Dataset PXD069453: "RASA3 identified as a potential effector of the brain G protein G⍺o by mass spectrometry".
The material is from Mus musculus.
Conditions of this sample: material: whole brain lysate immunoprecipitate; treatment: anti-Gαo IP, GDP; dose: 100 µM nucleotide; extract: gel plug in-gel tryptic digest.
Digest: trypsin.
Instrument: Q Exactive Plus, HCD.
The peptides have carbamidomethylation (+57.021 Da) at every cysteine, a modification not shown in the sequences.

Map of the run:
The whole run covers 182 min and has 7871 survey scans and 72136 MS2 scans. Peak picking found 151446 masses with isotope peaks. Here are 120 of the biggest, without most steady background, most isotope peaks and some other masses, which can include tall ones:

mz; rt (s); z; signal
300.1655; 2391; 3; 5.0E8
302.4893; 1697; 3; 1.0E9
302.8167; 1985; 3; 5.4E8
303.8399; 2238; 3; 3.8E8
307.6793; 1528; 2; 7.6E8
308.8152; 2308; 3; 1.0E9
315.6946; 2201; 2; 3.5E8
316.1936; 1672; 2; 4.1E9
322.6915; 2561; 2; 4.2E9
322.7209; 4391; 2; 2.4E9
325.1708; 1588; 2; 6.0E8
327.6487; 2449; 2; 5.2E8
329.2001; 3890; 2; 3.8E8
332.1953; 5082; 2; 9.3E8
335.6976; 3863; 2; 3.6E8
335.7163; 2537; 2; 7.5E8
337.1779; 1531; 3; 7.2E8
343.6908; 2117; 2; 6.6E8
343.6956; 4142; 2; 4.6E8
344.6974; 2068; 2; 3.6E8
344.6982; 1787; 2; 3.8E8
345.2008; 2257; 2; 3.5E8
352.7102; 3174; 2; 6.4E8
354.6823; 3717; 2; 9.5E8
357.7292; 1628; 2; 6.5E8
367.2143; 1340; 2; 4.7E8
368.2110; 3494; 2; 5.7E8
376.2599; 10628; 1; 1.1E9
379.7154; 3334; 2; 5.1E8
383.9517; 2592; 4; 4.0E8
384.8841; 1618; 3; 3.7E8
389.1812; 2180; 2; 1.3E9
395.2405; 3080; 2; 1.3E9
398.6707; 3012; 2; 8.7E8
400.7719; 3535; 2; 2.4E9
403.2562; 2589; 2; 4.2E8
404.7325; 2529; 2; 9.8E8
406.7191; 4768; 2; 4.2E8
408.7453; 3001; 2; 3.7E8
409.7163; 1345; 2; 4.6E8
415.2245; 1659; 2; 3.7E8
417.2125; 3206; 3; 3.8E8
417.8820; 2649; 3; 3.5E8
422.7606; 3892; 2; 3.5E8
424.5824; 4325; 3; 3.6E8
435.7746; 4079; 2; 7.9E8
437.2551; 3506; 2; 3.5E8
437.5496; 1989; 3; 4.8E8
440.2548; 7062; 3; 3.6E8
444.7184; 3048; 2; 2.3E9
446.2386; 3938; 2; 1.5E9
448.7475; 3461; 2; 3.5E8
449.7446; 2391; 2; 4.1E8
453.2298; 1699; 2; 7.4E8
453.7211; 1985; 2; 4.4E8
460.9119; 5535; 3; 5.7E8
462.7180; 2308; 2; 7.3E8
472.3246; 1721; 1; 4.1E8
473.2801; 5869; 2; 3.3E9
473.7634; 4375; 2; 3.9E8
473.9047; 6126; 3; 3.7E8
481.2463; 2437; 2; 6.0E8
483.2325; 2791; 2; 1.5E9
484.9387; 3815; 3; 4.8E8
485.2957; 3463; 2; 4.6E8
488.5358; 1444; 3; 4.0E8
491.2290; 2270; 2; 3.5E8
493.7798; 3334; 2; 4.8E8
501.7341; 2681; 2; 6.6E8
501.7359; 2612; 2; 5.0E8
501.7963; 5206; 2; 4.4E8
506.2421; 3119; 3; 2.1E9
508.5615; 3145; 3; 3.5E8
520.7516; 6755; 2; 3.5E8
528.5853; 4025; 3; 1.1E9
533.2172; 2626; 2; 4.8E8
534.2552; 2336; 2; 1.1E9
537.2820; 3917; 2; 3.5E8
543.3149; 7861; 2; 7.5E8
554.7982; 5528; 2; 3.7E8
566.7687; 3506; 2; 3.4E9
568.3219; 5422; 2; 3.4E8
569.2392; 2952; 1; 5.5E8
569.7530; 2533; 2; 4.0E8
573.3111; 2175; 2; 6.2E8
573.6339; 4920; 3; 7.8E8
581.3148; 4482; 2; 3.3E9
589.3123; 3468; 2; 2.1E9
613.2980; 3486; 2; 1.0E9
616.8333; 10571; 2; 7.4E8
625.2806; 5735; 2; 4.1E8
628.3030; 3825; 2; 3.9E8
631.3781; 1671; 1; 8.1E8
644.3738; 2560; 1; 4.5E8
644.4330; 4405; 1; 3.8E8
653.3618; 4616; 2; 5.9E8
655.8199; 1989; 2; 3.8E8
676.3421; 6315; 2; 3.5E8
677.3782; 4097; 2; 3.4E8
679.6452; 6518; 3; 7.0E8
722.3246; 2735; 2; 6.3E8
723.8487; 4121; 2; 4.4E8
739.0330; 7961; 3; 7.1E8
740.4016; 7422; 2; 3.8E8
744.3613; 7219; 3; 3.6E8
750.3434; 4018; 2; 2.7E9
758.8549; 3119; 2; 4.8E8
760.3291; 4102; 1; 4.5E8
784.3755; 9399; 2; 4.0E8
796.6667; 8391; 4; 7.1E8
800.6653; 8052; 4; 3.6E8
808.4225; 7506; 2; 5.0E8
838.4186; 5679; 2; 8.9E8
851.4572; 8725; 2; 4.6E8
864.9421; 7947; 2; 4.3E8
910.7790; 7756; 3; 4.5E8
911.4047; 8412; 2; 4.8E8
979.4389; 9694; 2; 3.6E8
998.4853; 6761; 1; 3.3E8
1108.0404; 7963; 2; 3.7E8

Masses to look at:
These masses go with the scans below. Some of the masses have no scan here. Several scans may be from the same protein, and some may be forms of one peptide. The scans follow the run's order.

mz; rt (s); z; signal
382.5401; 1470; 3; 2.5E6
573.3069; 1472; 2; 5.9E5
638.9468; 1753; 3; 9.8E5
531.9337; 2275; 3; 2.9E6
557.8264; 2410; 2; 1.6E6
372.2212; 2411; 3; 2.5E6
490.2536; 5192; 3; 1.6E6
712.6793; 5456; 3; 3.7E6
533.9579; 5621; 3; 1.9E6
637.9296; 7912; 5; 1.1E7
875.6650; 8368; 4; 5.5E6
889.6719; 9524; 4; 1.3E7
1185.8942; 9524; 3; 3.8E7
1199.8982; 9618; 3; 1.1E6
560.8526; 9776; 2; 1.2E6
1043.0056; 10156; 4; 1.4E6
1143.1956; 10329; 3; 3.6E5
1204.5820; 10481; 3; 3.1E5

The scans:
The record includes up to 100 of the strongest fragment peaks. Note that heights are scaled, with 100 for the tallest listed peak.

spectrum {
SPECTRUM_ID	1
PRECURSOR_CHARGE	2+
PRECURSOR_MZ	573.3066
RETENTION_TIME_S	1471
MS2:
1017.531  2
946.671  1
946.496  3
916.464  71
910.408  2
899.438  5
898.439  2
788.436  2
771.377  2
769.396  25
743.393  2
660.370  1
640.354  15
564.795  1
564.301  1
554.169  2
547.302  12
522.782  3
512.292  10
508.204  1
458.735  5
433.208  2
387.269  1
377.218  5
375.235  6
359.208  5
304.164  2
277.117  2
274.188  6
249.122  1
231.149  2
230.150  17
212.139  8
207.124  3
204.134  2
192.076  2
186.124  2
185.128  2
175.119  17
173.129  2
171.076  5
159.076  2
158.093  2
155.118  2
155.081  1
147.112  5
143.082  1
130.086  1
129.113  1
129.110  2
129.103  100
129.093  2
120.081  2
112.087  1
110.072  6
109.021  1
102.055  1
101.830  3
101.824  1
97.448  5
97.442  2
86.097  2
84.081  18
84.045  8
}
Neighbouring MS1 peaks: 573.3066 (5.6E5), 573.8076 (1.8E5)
Sequence: TKFEQHTVR
P(correct): 99%
Competing matches: none
Protein: Mitofusin-2 (Mfn2, Q80U63)
Fragment matches: 175.119 -> y1; 274.188 -> y2; 375.235 -> y3; 512.292 -> y4; 640.354 -> y5; 769.396 -> y6; 916.464 -> y7; 458.735 -> y7++; 522.782 -> y8++; 230.150 -> b2; 377.218 -> b3; 771.377 -> b6; 158.093 -> y1-NH3; 899.438 -> y7-NH3; 212.139 -> b2-H2O; 359.208 -> b3-H2O; 564.301 -> precursor-H2O++; 564.795 -> precursor-NH3++; 249.122 -> int. FE-CO; 277.117 -> int. FE; 84.045 -> E-H2O immonium; 84.081 -> K-NH3 immonium; 102.055 -> E immonium; 110.072 -> H immonium; 112.087 -> R-NH3 immonium; 120.081 -> F immonium; 129.113 -> R immonium

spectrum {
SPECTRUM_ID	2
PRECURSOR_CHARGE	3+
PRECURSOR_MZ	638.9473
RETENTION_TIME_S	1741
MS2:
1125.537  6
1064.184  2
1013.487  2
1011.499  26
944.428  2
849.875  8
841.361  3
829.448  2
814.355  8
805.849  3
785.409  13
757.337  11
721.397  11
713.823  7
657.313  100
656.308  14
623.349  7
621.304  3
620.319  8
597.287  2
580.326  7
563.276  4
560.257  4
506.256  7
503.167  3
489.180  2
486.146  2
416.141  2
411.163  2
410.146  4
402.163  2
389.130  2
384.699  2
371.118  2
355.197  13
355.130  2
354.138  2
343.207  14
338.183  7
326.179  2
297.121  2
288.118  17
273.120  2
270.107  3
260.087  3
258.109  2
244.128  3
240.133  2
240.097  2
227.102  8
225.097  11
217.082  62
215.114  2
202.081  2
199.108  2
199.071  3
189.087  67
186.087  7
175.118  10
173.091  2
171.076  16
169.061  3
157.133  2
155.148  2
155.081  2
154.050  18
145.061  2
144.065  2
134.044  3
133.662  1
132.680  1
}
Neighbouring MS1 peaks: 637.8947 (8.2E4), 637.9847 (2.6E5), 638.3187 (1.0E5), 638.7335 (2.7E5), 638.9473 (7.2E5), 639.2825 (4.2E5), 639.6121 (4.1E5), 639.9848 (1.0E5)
Sequence: SEANSN[Deamidated]GENPEKPGCPAR
P(correct): 99%
Competing matches: none
Protein: G protein-regulated inducer of neurite outgrowth 3 (Gprin3, Q8BWS5)
Fragment matches: 175.118 -> y1; 343.207 -> y3; 560.257 -> y5; 657.313 -> y6; 785.409 -> y7; 1011.499 -> y9; 506.256 -> y9++; 1125.537 -> y10; 563.276 -> y10++; 656.308 -> y12++; 713.823 -> y13++; 757.337 -> y14++; 814.355 -> y15++; 849.875 -> y16++; 217.082 -> b2; 288.118 -> b3; 402.163 -> b4; 326.179 -> y3-NH3; 384.699 -> y7-NH3++; 805.849 -> y15-NH3++; 841.361 -> y16-NH3++; 199.071 -> b2-H2O; 270.107 -> b3-H2O; 189.087 -> a2; 155.081 -> int. PG; 186.087 -> int. AN; 199.108 -> int. PE-CO; 202.081 -> int. NS; 227.102 -> int. PE; 260.087 -> int. SN[Deamidated]G; 273.120 -> int. ANS; 355.197 -> int. PEK; 389.130 -> int. SN[Deamidated]GE; 416.141 -> int. N[Deamidated]GEN

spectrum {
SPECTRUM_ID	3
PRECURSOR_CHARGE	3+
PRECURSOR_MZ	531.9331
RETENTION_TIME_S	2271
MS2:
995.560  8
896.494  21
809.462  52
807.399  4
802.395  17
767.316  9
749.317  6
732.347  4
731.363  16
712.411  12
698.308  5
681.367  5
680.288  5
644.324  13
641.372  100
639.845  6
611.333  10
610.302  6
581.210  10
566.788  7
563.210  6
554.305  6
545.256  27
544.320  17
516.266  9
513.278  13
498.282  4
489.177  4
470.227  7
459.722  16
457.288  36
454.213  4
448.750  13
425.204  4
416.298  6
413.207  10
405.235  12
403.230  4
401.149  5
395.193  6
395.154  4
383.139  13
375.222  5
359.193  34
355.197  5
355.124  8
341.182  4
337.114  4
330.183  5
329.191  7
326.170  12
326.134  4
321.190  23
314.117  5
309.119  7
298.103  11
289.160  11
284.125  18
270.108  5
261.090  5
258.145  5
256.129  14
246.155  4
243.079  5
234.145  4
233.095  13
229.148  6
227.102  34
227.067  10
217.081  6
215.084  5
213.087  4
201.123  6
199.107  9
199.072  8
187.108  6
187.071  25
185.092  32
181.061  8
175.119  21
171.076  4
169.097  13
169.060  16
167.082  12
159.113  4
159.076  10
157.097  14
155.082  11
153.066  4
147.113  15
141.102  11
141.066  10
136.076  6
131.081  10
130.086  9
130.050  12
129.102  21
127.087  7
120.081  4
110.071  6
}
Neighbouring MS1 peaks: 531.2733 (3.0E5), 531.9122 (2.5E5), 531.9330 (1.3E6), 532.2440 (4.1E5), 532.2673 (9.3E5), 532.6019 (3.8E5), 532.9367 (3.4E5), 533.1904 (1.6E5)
Sequence: EGEGPEVSPAPSPGRK
P(correct): 99%
Competing matches: none
Protein: G protein-regulated inducer of neurite outgrowth 3 (Gprin3, Q8BWS5)
Fragment matches: 147.113 -> y1; 457.288 -> y4; 229.148 -> y4++; 544.320 -> y5; 641.372 -> y6; 321.190 -> y6++; 712.411 -> y7; 809.462 -> y8; 405.235 -> y8++; 896.494 -> y9; 448.750 -> y9++; 995.560 -> y10; 498.282 -> y10++; 611.333 -> y12++; 639.845 -> y13++; 187.071 -> b2; 129.102 -> y1-H2O; 130.086 -> y1-NH3; 169.060 -> b2-H2O; 298.103 -> b3-H2O; 355.124 -> b4-H2O; 680.288 -> b7-H2O; 767.316 -> b8-H2O; 159.076 -> a2; 256.129 -> int. SPA; 284.125 -> int. EGP; 326.170 -> int. PEV; 355.197 -> int. VSPA

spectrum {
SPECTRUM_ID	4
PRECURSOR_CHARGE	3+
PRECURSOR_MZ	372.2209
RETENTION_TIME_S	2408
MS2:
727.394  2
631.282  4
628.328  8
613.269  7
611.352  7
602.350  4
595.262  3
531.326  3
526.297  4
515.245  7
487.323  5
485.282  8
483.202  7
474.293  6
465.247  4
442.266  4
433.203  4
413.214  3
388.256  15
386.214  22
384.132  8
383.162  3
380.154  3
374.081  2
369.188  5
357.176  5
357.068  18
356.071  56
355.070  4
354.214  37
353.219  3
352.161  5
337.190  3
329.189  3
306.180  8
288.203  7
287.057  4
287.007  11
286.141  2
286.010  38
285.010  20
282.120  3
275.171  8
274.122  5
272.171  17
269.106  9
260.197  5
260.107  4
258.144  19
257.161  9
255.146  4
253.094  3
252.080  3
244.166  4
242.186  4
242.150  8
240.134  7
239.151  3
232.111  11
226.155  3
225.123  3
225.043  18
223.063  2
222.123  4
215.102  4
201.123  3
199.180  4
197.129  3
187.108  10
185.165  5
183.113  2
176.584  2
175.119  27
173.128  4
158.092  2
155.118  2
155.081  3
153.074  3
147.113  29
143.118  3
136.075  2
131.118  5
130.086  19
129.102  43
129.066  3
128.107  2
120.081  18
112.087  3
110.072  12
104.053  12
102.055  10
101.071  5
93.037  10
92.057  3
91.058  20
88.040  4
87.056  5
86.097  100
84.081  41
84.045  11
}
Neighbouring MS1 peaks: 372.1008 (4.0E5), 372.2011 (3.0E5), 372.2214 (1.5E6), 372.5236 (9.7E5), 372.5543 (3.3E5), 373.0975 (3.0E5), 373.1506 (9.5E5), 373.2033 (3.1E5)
Sequence: IKEAADVIQK
P(correct): 99%
Competing matches: none
Protein: Exocyst complex component 5 (Exoc5, Q3TPX4)
Fragment matches: 147.113 -> y1; 275.171 -> y2; 388.256 -> y3; 487.323 -> y4; 244.166 -> y4++; 602.350 -> y5; 242.186 -> b2; 442.266 -> b4; 628.328 -> b6; 727.394 -> b7; 129.102 -> y1-H2O; 130.086 -> y1-NH3; 257.161 -> y2-H2O; 258.144 -> y2-NH3; 353.219 -> b3-H2O; 286.141 -> int. ADV; 357.176 -> int. AADV; 84.045 -> E-H2O immonium; 84.081 -> K-NH3 immonium; 86.097 -> L/I immonium; 88.040 -> D immonium; 101.071 -> Q immonium; 102.055 -> E immonium

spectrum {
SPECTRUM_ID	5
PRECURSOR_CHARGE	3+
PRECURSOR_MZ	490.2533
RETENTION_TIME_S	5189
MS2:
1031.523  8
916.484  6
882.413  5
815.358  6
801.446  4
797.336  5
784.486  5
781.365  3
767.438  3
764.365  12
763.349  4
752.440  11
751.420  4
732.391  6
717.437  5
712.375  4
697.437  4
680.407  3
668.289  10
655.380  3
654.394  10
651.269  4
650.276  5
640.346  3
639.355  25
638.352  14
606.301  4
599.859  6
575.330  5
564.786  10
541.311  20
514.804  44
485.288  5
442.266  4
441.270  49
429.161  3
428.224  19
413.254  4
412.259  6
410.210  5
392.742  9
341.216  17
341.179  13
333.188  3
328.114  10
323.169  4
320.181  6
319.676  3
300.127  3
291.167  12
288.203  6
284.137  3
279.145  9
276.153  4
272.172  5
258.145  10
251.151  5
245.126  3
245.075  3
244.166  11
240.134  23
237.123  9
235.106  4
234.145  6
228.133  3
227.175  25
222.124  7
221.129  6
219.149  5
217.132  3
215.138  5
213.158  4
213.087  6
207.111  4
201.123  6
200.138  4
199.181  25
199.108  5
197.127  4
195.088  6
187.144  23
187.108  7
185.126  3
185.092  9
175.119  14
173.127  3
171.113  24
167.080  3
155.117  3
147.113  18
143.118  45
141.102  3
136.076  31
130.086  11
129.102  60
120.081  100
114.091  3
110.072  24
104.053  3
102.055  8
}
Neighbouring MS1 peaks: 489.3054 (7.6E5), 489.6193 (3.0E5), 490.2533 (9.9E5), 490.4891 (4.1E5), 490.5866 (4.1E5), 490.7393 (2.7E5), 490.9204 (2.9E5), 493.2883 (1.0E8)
Sequence: [Gln->pyro-Glu]-QKTPDDFLLHGSK
P(correct): 99%
Competing matches: none
Protein: G protein-regulated inducer of neurite outgrowth 3 (Gprin3, Q8BWS5)
Fragment matches: 147.113 -> y1; 234.145 -> y2; 291.167 -> y3; 428.224 -> y4; 541.311 -> y5; 654.394 -> y6; 916.484 -> y8; 1031.523 -> y9; 564.786 -> y10++; 240.134 -> b2; 341.179 -> b3; 668.289 -> b6; 815.358 -> b7; 129.102 -> y1-H2O; 130.086 -> y1-NH3; 410.210 -> y4-H2O; 606.301 -> y11-H2O++; 222.124 -> b2-H2O; 323.169 -> b3-H2O; 650.276 -> b6-H2O; 651.269 -> b6-NH3; 797.336 -> b7-H2O; 328.114 -> int. PDD; 429.161 -> int. TPDD; 110.072 -> H immonium; 120.081 -> F immonium

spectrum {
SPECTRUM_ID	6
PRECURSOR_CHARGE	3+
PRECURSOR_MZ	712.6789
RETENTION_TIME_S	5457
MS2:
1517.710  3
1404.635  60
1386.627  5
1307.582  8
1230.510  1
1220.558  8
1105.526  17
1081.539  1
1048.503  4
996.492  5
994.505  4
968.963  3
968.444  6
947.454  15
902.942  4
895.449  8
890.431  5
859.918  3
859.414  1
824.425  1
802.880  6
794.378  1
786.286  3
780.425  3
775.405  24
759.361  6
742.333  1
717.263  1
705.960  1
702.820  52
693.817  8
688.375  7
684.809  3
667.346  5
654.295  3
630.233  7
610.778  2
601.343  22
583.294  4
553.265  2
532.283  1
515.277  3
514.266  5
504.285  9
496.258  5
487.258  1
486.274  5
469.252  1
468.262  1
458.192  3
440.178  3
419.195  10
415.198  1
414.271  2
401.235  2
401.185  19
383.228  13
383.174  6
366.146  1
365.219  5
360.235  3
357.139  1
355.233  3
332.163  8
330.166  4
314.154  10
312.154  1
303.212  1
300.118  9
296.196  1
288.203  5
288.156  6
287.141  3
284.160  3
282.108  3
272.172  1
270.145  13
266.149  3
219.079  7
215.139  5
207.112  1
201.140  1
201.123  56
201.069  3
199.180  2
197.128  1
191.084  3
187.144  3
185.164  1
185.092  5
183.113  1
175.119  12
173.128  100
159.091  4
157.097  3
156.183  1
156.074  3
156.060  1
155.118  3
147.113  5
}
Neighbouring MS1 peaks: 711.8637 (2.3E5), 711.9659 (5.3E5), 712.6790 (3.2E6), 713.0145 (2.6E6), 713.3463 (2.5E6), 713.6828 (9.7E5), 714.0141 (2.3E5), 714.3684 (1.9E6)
Sequence: TVMSLSLPSDGTGDSSPGSGKR
P(correct): 99%
Competing matches: none
Protein: G protein-regulated inducer of neurite outgrowth 3 (Gprin3, Q8BWS5)
Fragment matches: 175.119 -> y1; 303.212 -> y2; 360.235 -> y3; 504.285 -> y5; 601.343 -> y6; 688.375 -> y7; 775.405 -> y8; 890.431 -> y9; 947.454 -> y10; 1048.503 -> y11; 1105.526 -> y12; 553.265 -> y12++; 1220.558 -> y13; 610.778 -> y13++; 1307.582 -> y14; 654.295 -> y14++; 1404.635 -> y15; 702.820 -> y15++; 1517.710 -> y16; 759.361 -> y16++; 802.880 -> y17++; 859.414 -> y18++; 902.942 -> y19++; 201.123 -> b2; 332.163 -> b3; 419.195 -> b4; 532.283 -> b5; 486.274 -> y5-H2O; 487.258 -> y5-NH3; 1386.627 -> y15-H2O; 693.817 -> y15-H2O++; 183.113 -> b2-H2O; 314.154 -> b3-H2O; 401.185 -> b4-H2O; 514.266 -> b5-H2O; 173.128 -> a2; 157.097 -> int. PS-CO; 185.092 -> int. PS; 191.084 -> int. MS-CO; 201.069 -> int. MS-H2O; 219.079 -> int. MS; 270.145 -> int. SLS-H2O; 282.108 -> int. PSD-H2O; 288.156 -> int. SLS; 300.118 -> int. PSD; 357.139 -> int. PSDG

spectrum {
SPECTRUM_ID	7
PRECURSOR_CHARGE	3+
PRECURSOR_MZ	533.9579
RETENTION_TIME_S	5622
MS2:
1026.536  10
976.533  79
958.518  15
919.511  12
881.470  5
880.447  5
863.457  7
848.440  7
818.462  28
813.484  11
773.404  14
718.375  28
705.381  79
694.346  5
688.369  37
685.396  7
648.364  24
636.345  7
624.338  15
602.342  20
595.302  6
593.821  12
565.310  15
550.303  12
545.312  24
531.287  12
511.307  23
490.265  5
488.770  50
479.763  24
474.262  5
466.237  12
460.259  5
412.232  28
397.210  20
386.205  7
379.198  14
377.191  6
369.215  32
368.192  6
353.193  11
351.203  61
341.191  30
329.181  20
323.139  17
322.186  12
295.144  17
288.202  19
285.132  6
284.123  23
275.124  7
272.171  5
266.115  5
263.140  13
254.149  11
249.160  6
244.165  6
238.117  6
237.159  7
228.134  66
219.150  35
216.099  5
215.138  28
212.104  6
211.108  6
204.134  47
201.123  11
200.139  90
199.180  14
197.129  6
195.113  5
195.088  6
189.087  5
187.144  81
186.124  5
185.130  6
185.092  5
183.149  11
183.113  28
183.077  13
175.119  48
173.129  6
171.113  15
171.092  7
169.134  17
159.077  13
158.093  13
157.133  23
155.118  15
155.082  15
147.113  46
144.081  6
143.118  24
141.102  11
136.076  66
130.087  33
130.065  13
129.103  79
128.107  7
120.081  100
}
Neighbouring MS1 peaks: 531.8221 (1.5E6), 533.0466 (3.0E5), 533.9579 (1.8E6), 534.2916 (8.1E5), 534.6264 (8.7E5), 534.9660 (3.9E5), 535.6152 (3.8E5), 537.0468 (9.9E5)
Sequence: [Gln->pyro-Glu]-QATINIGTIGHVAHGK
P(correct): 99%
Competing matches: none
Protein: Eukaryotic translation initiation factor 2 subunit 3, X-linked (Eif2s3x, Q9Z0N1) (or a close relative)
Fragment matches: 147.113 -> y1; 204.134 -> y2; 341.191 -> y3; 412.232 -> y4; 648.364 -> y6; 705.381 -> y7; 353.193 -> y7++; 818.462 -> y8; 919.511 -> y9; 460.259 -> y9++; 976.533 -> y10; 488.770 -> y10++; 545.312 -> y11++; 602.342 -> y12++; 183.077 -> b2; 284.123 -> b3; 397.210 -> b4; 624.338 -> b6; 129.103 -> y1-H2O; 130.087 -> y1-NH3; 186.124 -> y2-H2O; 958.518 -> y10-H2O; 479.763 -> y10-H2O++; 593.821 -> y12-NH3++; 266.115 -> b3-H2O; 379.198 -> b4-H2O; 718.375 -> b15-H2O++; 155.082 -> a2; 369.215 -> a4; 329.181 -> int. TIN; 386.205 -> int. NIGT

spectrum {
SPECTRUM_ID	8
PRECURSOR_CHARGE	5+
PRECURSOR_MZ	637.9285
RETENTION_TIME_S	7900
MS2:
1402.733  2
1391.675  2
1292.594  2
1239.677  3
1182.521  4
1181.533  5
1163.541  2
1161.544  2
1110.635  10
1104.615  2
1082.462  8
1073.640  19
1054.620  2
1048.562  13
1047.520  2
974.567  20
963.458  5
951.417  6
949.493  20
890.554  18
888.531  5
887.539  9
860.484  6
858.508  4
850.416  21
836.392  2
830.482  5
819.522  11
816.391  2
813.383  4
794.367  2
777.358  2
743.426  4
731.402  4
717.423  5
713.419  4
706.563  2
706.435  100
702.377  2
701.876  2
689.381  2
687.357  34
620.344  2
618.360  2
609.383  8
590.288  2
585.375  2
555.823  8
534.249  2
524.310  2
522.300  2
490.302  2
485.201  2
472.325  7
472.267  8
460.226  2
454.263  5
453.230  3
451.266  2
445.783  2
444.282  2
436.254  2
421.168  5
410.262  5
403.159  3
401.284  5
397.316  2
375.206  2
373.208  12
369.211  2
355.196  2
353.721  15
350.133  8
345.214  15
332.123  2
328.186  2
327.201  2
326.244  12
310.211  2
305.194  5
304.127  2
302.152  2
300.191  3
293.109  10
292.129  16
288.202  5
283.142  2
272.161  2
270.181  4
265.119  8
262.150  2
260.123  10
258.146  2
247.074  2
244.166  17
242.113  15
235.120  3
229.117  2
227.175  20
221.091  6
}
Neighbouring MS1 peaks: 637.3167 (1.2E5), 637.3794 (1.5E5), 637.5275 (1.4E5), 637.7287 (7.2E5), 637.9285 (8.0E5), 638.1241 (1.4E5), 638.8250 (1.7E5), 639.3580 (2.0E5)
Sequence: unidentified

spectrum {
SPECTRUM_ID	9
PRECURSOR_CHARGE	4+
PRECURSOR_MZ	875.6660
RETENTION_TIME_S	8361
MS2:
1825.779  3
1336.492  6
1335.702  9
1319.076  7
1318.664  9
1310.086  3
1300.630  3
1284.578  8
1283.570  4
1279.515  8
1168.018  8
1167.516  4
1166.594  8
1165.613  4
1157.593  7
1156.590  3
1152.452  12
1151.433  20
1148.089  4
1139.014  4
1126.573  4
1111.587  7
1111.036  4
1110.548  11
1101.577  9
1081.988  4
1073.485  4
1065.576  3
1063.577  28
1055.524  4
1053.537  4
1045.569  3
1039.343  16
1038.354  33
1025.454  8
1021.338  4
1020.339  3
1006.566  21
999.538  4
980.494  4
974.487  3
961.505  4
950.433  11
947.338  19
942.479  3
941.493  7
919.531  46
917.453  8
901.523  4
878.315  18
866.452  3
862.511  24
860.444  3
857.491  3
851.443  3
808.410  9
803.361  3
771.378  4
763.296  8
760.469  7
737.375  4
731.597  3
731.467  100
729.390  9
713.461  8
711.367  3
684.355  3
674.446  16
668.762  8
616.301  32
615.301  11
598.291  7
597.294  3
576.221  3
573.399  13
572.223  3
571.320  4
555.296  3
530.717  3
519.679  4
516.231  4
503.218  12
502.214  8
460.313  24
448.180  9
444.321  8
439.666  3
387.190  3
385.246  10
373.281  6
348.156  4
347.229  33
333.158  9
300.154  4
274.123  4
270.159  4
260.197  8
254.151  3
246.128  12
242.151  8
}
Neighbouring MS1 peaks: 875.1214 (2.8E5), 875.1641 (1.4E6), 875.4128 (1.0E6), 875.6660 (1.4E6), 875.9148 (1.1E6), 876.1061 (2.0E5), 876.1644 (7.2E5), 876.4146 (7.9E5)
Sequence: not identified

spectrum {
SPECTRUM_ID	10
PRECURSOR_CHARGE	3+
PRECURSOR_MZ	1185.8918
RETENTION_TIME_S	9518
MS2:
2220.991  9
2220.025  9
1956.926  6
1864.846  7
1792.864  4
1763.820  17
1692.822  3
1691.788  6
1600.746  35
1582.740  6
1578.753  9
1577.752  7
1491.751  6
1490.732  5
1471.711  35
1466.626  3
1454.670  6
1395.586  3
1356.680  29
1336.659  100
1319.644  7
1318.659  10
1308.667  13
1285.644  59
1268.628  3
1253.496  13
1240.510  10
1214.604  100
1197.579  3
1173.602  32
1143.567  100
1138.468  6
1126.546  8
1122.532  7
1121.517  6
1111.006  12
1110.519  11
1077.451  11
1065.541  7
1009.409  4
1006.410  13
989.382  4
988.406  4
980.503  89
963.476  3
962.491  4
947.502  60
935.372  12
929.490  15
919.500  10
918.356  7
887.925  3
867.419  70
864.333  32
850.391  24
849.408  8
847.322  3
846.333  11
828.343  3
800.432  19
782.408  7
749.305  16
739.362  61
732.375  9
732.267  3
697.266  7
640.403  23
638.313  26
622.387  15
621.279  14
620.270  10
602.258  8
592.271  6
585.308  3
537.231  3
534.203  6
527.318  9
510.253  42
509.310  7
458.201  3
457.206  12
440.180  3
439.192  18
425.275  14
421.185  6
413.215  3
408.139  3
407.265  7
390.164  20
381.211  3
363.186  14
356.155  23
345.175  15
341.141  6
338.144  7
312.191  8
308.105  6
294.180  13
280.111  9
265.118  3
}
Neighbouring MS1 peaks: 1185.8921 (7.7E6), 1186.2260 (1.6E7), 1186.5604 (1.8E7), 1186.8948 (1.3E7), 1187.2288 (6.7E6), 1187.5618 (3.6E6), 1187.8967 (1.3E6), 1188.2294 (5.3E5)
Sequence: KSPLTICFPEYPGSNTYEDAAAYIQTQFESK
P(correct): 99%
Competing matches: none
Protein: Guanine nucleotide-binding protein G(o) subunit alpha (Gnao1, P18872)
Fragment matches: 363.186 -> y3; 510.253 -> y4; 638.313 -> y5; 739.362 -> y6; 867.419 -> y7; 980.503 -> y8; 1143.567 -> y9; 1214.604 -> y10; 1285.644 -> y11; 1356.680 -> y12; 1471.711 -> y13; 1600.746 -> y14; 1763.820 -> y15; 1864.846 -> y16; 2220.025 -> y20; 1110.519 -> y20++; 527.318 -> b5; 640.403 -> b6; 800.432 -> b7; 947.502 -> b8; 1173.602 -> b10; 1336.659 -> b11; 1490.732 -> b13; 1577.752 -> b14; 1792.864 -> b16; 345.175 -> y3-H2O; 849.408 -> y7-H2O; 850.391 -> y7-NH3; 962.491 -> y8-H2O; 963.476 -> y8-NH3; 1126.546 -> y9-NH3; 1197.579 -> y10-NH3; 1268.628 -> y11-NH3; 1454.670 -> y13-NH3; 1582.740 -> y14-H2O; 509.310 -> b5-H2O; 622.387 -> b6-H2O; 312.191 -> b6-NH3++; 929.490 -> b8-H2O; 1318.659 -> b11-H2O; 1319.644 -> b11-NH3; 887.925 -> b16-H2O++; 919.500 -> a8; 1308.667 -> a11; 265.118 -> int. TY; 280.111 -> int. CF-CO; 308.105 -> int. CF; 356.155 -> int. PGSN; 390.164 -> int. PEY; 408.139 -> int. YED; 425.275 -> int. PLTI; 457.206 -> int. PGSNT; 534.203 -> int. CFPE; 537.231 -> int. FPEY; 585.308 -> int. PLTIC; 620.270 -> int. PGSNTY; 732.375 -> int. PLTICF; 1578.753 -> b14 iso1

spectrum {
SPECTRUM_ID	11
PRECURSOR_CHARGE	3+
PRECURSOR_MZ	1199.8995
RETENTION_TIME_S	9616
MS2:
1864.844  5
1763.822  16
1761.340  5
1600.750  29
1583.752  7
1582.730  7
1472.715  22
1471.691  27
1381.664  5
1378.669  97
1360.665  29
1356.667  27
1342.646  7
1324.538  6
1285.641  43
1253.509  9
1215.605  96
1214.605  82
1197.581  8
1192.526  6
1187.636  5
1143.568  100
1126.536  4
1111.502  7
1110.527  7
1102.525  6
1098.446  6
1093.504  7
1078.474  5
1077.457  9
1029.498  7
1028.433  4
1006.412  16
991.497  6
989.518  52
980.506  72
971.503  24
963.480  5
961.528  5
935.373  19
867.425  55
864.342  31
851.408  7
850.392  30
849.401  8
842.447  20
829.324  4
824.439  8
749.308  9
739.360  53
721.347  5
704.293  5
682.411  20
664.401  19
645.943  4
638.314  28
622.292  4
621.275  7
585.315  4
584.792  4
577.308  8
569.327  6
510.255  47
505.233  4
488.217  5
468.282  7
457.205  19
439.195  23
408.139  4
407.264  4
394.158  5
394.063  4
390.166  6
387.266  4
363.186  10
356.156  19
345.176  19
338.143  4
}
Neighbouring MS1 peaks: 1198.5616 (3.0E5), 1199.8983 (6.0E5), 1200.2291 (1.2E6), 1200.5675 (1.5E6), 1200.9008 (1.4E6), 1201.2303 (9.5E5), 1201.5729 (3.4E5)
Against scan 10, this peptide measures about 42.02 Da heavier. The peaks in common include scan 10's y9, y10, y11, y12, y13, y14, y15 and y16. Shifted by that mass: that scan's b5 to 569.327, b6 to 682.411, b7 to 842.447, b8 to 989.518, b10 to 1215.605.
Sequence: [Acetyl]-KSPLTICFPEYPGSNTYEDAAAYIQTQFESK
P(correct): 80%
Competing matches: none
Protein: Guanine nucleotide-binding protein G(o) subunit alpha (Gnao1, P18872), if the peptide is right
Fragment matches: 363.186 -> y3; 510.255 -> y4; 638.314 -> y5; 739.360 -> y6; 867.425 -> y7; 980.506 -> y8; 1143.568 -> y9; 1214.605 -> y10; 1285.641 -> y11; 1356.667 -> y12; 1471.691 -> y13; 1600.750 -> y14; 1763.822 -> y15; 1864.844 -> y16; 468.282 -> b4; 569.327 -> b5; 682.411 -> b6; 842.447 -> b7; 989.518 -> b8; 1215.605 -> b10; 1378.669 -> b11; 1192.526 -> b21++; 345.176 -> y3-H2O; 721.347 -> y6-H2O; 849.401 -> y7-H2O; 850.392 -> y7-NH3; 963.480 -> y8-NH3; 1126.536 -> y9-NH3; 1582.730 -> y14-H2O; 664.401 -> b6-H2O; 824.439 -> b7-H2O; 971.503 -> b8-H2O; 1197.581 -> b10-H2O; 1360.665 -> b11-H2O; 356.156 -> int. PGSN; 390.166 -> int. PEY; 394.158 -> int. TYE; 408.139 -> int. YED; 457.205 -> int. PGSNT

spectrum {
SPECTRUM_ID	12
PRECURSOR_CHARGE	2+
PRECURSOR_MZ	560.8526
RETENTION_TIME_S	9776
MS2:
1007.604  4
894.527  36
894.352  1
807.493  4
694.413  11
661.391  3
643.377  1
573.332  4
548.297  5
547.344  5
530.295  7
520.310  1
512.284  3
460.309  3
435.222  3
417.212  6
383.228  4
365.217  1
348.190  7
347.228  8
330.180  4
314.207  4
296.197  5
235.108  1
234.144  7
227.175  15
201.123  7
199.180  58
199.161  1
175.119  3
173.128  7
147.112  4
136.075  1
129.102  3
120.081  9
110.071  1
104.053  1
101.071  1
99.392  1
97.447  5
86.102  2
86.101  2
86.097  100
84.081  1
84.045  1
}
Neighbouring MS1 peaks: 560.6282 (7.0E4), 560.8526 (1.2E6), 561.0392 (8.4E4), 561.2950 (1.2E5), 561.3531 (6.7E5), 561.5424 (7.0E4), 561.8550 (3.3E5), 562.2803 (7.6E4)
Sequence: IISLFSLLSK
P(correct): 99%
Competing matches: none
Protein: Dymeclin (Dym, Q8CHY3)
Fragment matches: 147.112 -> y1; 234.144 -> y2; 347.228 -> y3; 460.309 -> y4; 547.344 -> y5; 694.413 -> y6; 807.493 -> y7; 894.527 -> y8; 1007.604 -> y9; 227.175 -> b2; 314.207 -> b3; 661.391 -> b6; 129.102 -> y1-H2O; 296.197 -> b3-H2O; 643.377 -> b6-H2O; 199.180 -> a2; 173.128 -> int. IS-CO; 201.123 -> int. IS; 235.108 -> int. FS; 330.180 -> int. SLF-H2O; 348.190 -> int. SLF; 435.222 -> int. SLFS; 84.081 -> K-NH3 immonium; 86.097 -> L/I immonium; 120.081 -> F immonium

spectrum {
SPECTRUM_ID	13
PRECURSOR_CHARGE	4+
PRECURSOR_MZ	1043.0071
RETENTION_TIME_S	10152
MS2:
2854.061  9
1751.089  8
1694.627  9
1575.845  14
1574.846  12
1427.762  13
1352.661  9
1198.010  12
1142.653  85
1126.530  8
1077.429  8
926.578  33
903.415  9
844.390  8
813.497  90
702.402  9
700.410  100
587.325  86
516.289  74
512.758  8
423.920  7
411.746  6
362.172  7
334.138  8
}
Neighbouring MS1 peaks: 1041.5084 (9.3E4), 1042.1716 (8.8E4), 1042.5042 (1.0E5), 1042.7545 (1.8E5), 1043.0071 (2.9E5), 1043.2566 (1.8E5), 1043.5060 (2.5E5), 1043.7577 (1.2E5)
Sequence: SPNKEIYCHM[Oxidation]TCATDTNNIQVVFDAVTDIIIANNLR at M+2
P(correct): 80%
Competing matches: SP[Oxidation]NKEIYCHMTCATDTNNIQVVFDAVTDIIIANNLR at M+2 (10%)
Positional isomers that this scan does not fully resolve.
Protein: Guanine nucleotide-binding protein G(o) subunit alpha (Gnao1, P18872)
Fragment matches (best match): 516.289 -> y4; 587.325 -> y5; 700.410 -> y6; 813.497 -> y7; 926.578 -> y8; 1142.653 -> y10; 1574.846 -> y14; 1077.429 -> b18++; 1198.010 -> b20++; 334.138 -> int. FDA; 362.172 -> int. VFD; 1575.845 -> y14 iso1

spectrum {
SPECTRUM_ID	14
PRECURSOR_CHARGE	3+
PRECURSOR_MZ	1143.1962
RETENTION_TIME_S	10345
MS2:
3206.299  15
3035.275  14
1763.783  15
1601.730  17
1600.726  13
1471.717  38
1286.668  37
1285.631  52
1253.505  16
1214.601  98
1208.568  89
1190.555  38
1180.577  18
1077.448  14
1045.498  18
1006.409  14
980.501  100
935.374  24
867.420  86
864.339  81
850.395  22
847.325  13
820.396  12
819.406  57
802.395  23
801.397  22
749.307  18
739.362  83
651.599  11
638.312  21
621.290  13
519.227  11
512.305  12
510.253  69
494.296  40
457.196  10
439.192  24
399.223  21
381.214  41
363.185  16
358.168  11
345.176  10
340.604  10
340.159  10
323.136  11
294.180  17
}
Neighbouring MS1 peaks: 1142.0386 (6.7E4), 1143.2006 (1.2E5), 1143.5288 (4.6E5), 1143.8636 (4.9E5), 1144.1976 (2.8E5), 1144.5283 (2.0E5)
Compared with scan 10, this peptide measures about 128.09 Da lighter. Recurring here: scan 10's y6, y7, y8, y10, y11, y13, y14 and y15. Moved by the same mass: that scan's b5 to 399.223 (b4 here), b6 to 512.305 (b5 here), b8 to 819.406 (b7 here), b10 to 1045.498 (b9 here), b11 to 1208.568 (b10 here).
Sequence: SPLTICFPEYPGSNTYEDAAAYIQTQFESK
P(correct): 99%
Competing matches: none
Protein: Guanine nucleotide-binding protein G(o) subunit alpha (Gnao1, P18872)
Fragment matches: 363.185 -> y3; 510.253 -> y4; 638.312 -> y5; 739.362 -> y6; 867.420 -> y7; 980.501 -> y8; 1214.601 -> y10; 1285.631 -> y11; 1471.717 -> y13; 1600.726 -> y14; 1763.783 -> y15; 399.223 -> b4; 512.305 -> b5; 819.406 -> b7; 1045.498 -> b9; 1208.568 -> b10; 345.176 -> y3-H2O; 621.290 -> y5-NH3; 850.395 -> y7-NH3; 381.214 -> b4-H2O; 494.296 -> b5-H2O; 801.397 -> b7-H2O; 1190.555 -> b10-H2O; 340.159 -> int. QTQ-H2O; 358.168 -> int. QTQ; 802.395 -> b7-H2O iso1; 1601.730 -> y14 iso1

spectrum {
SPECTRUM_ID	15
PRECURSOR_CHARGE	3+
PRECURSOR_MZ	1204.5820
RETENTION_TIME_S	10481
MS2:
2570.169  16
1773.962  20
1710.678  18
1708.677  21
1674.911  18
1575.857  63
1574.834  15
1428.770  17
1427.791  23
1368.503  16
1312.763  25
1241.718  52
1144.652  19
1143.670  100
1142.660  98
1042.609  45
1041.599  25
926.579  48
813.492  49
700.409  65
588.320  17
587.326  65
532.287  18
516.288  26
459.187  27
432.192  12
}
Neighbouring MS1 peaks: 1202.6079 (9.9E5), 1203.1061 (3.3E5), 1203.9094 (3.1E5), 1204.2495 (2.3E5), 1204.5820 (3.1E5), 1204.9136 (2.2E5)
Sequence: IYCHM[Oxidation]TCATDTNNIQVVFDAVTDIIIANNLR
P(correct): 90%
Competing matches: none
Protein: Guanine nucleotide-binding protein G(o) subunit alpha (Gnao1, P18872)
Fragment matches: 516.288 -> y4; 587.326 -> y5; 700.409 -> y6; 813.492 -> y7; 926.579 -> y8; 1041.599 -> y9; 1142.660 -> y10; 1241.718 -> y11; 1312.763 -> y12; 1427.791 -> y13; 1574.834 -> y14; 1143.670 -> y10 iso1

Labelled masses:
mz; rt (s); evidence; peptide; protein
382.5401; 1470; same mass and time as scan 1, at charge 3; TKFEQHTVR; Mfn2
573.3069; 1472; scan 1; TKFEQHTVR; Mfn2
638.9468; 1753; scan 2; SEANSN[Deamidated]GENPEKPGCPAR; Gprin3
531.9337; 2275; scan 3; EGEGPEVSPAPSPGRK; Gprin3
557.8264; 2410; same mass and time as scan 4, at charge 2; IKEAADVIQK; Exoc5
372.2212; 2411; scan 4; IKEAADVIQK; Exoc5
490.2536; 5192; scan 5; [Gln->pyro-Glu]-QKTPDDFLLHGSK; Gprin3
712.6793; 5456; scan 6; TVMSLSLPSDGTGDSSPGSGKR; Gprin3
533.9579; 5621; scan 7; [Gln->pyro-Glu]-QATINIGTIGHVAHGK; Eif2s3x (or a close relative)
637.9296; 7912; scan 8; unknown; -
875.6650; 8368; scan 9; unknown; -
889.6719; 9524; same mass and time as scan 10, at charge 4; KSPLTICFPEYPGSNTYEDAAAYIQTQFESK; Gnao1
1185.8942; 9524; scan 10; KSPLTICFPEYPGSNTYEDAAAYIQTQFESK; Gnao1
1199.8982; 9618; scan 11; [Acetyl]-KSPLTICFPEYPGSNTYEDAAAYIQTQFESK (uncertain); Gnao1, if the peptide is right
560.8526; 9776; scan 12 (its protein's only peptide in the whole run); IISLFSLLSK; Dym (rests on one peptide)
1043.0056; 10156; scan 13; SPNKEIYCHM[Oxidation]TCATDTNNIQVVFDAVTDIIIANNLR at M+2 (site uncertain); Gnao1
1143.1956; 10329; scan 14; SPLTICFPEYPGSNTYEDAAAYIQTQFESK; Gnao1
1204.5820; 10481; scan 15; IYCHM[Oxidation]TCATDTNNIQVVFDAVTDIIIANNLR; Gnao1

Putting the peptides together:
- Scans 2, 3, 5 and 6: 4 peptides of G protein-regulated inducer of neurite outgrowth 3 (Gprin3, Q8BWS5). These scans cover residues 92-104, 156-173, 561-576 and 590-611 of its 763 residues.
- Scans 10, 13, 14 and 15: 4 peptides of Guanine nucleotide-binding protein G(o) subunit alpha (Gnao1, P18872). These scans cover residues 281-311 and 314-349 of its 354 residues. Scan 11 may belong here too.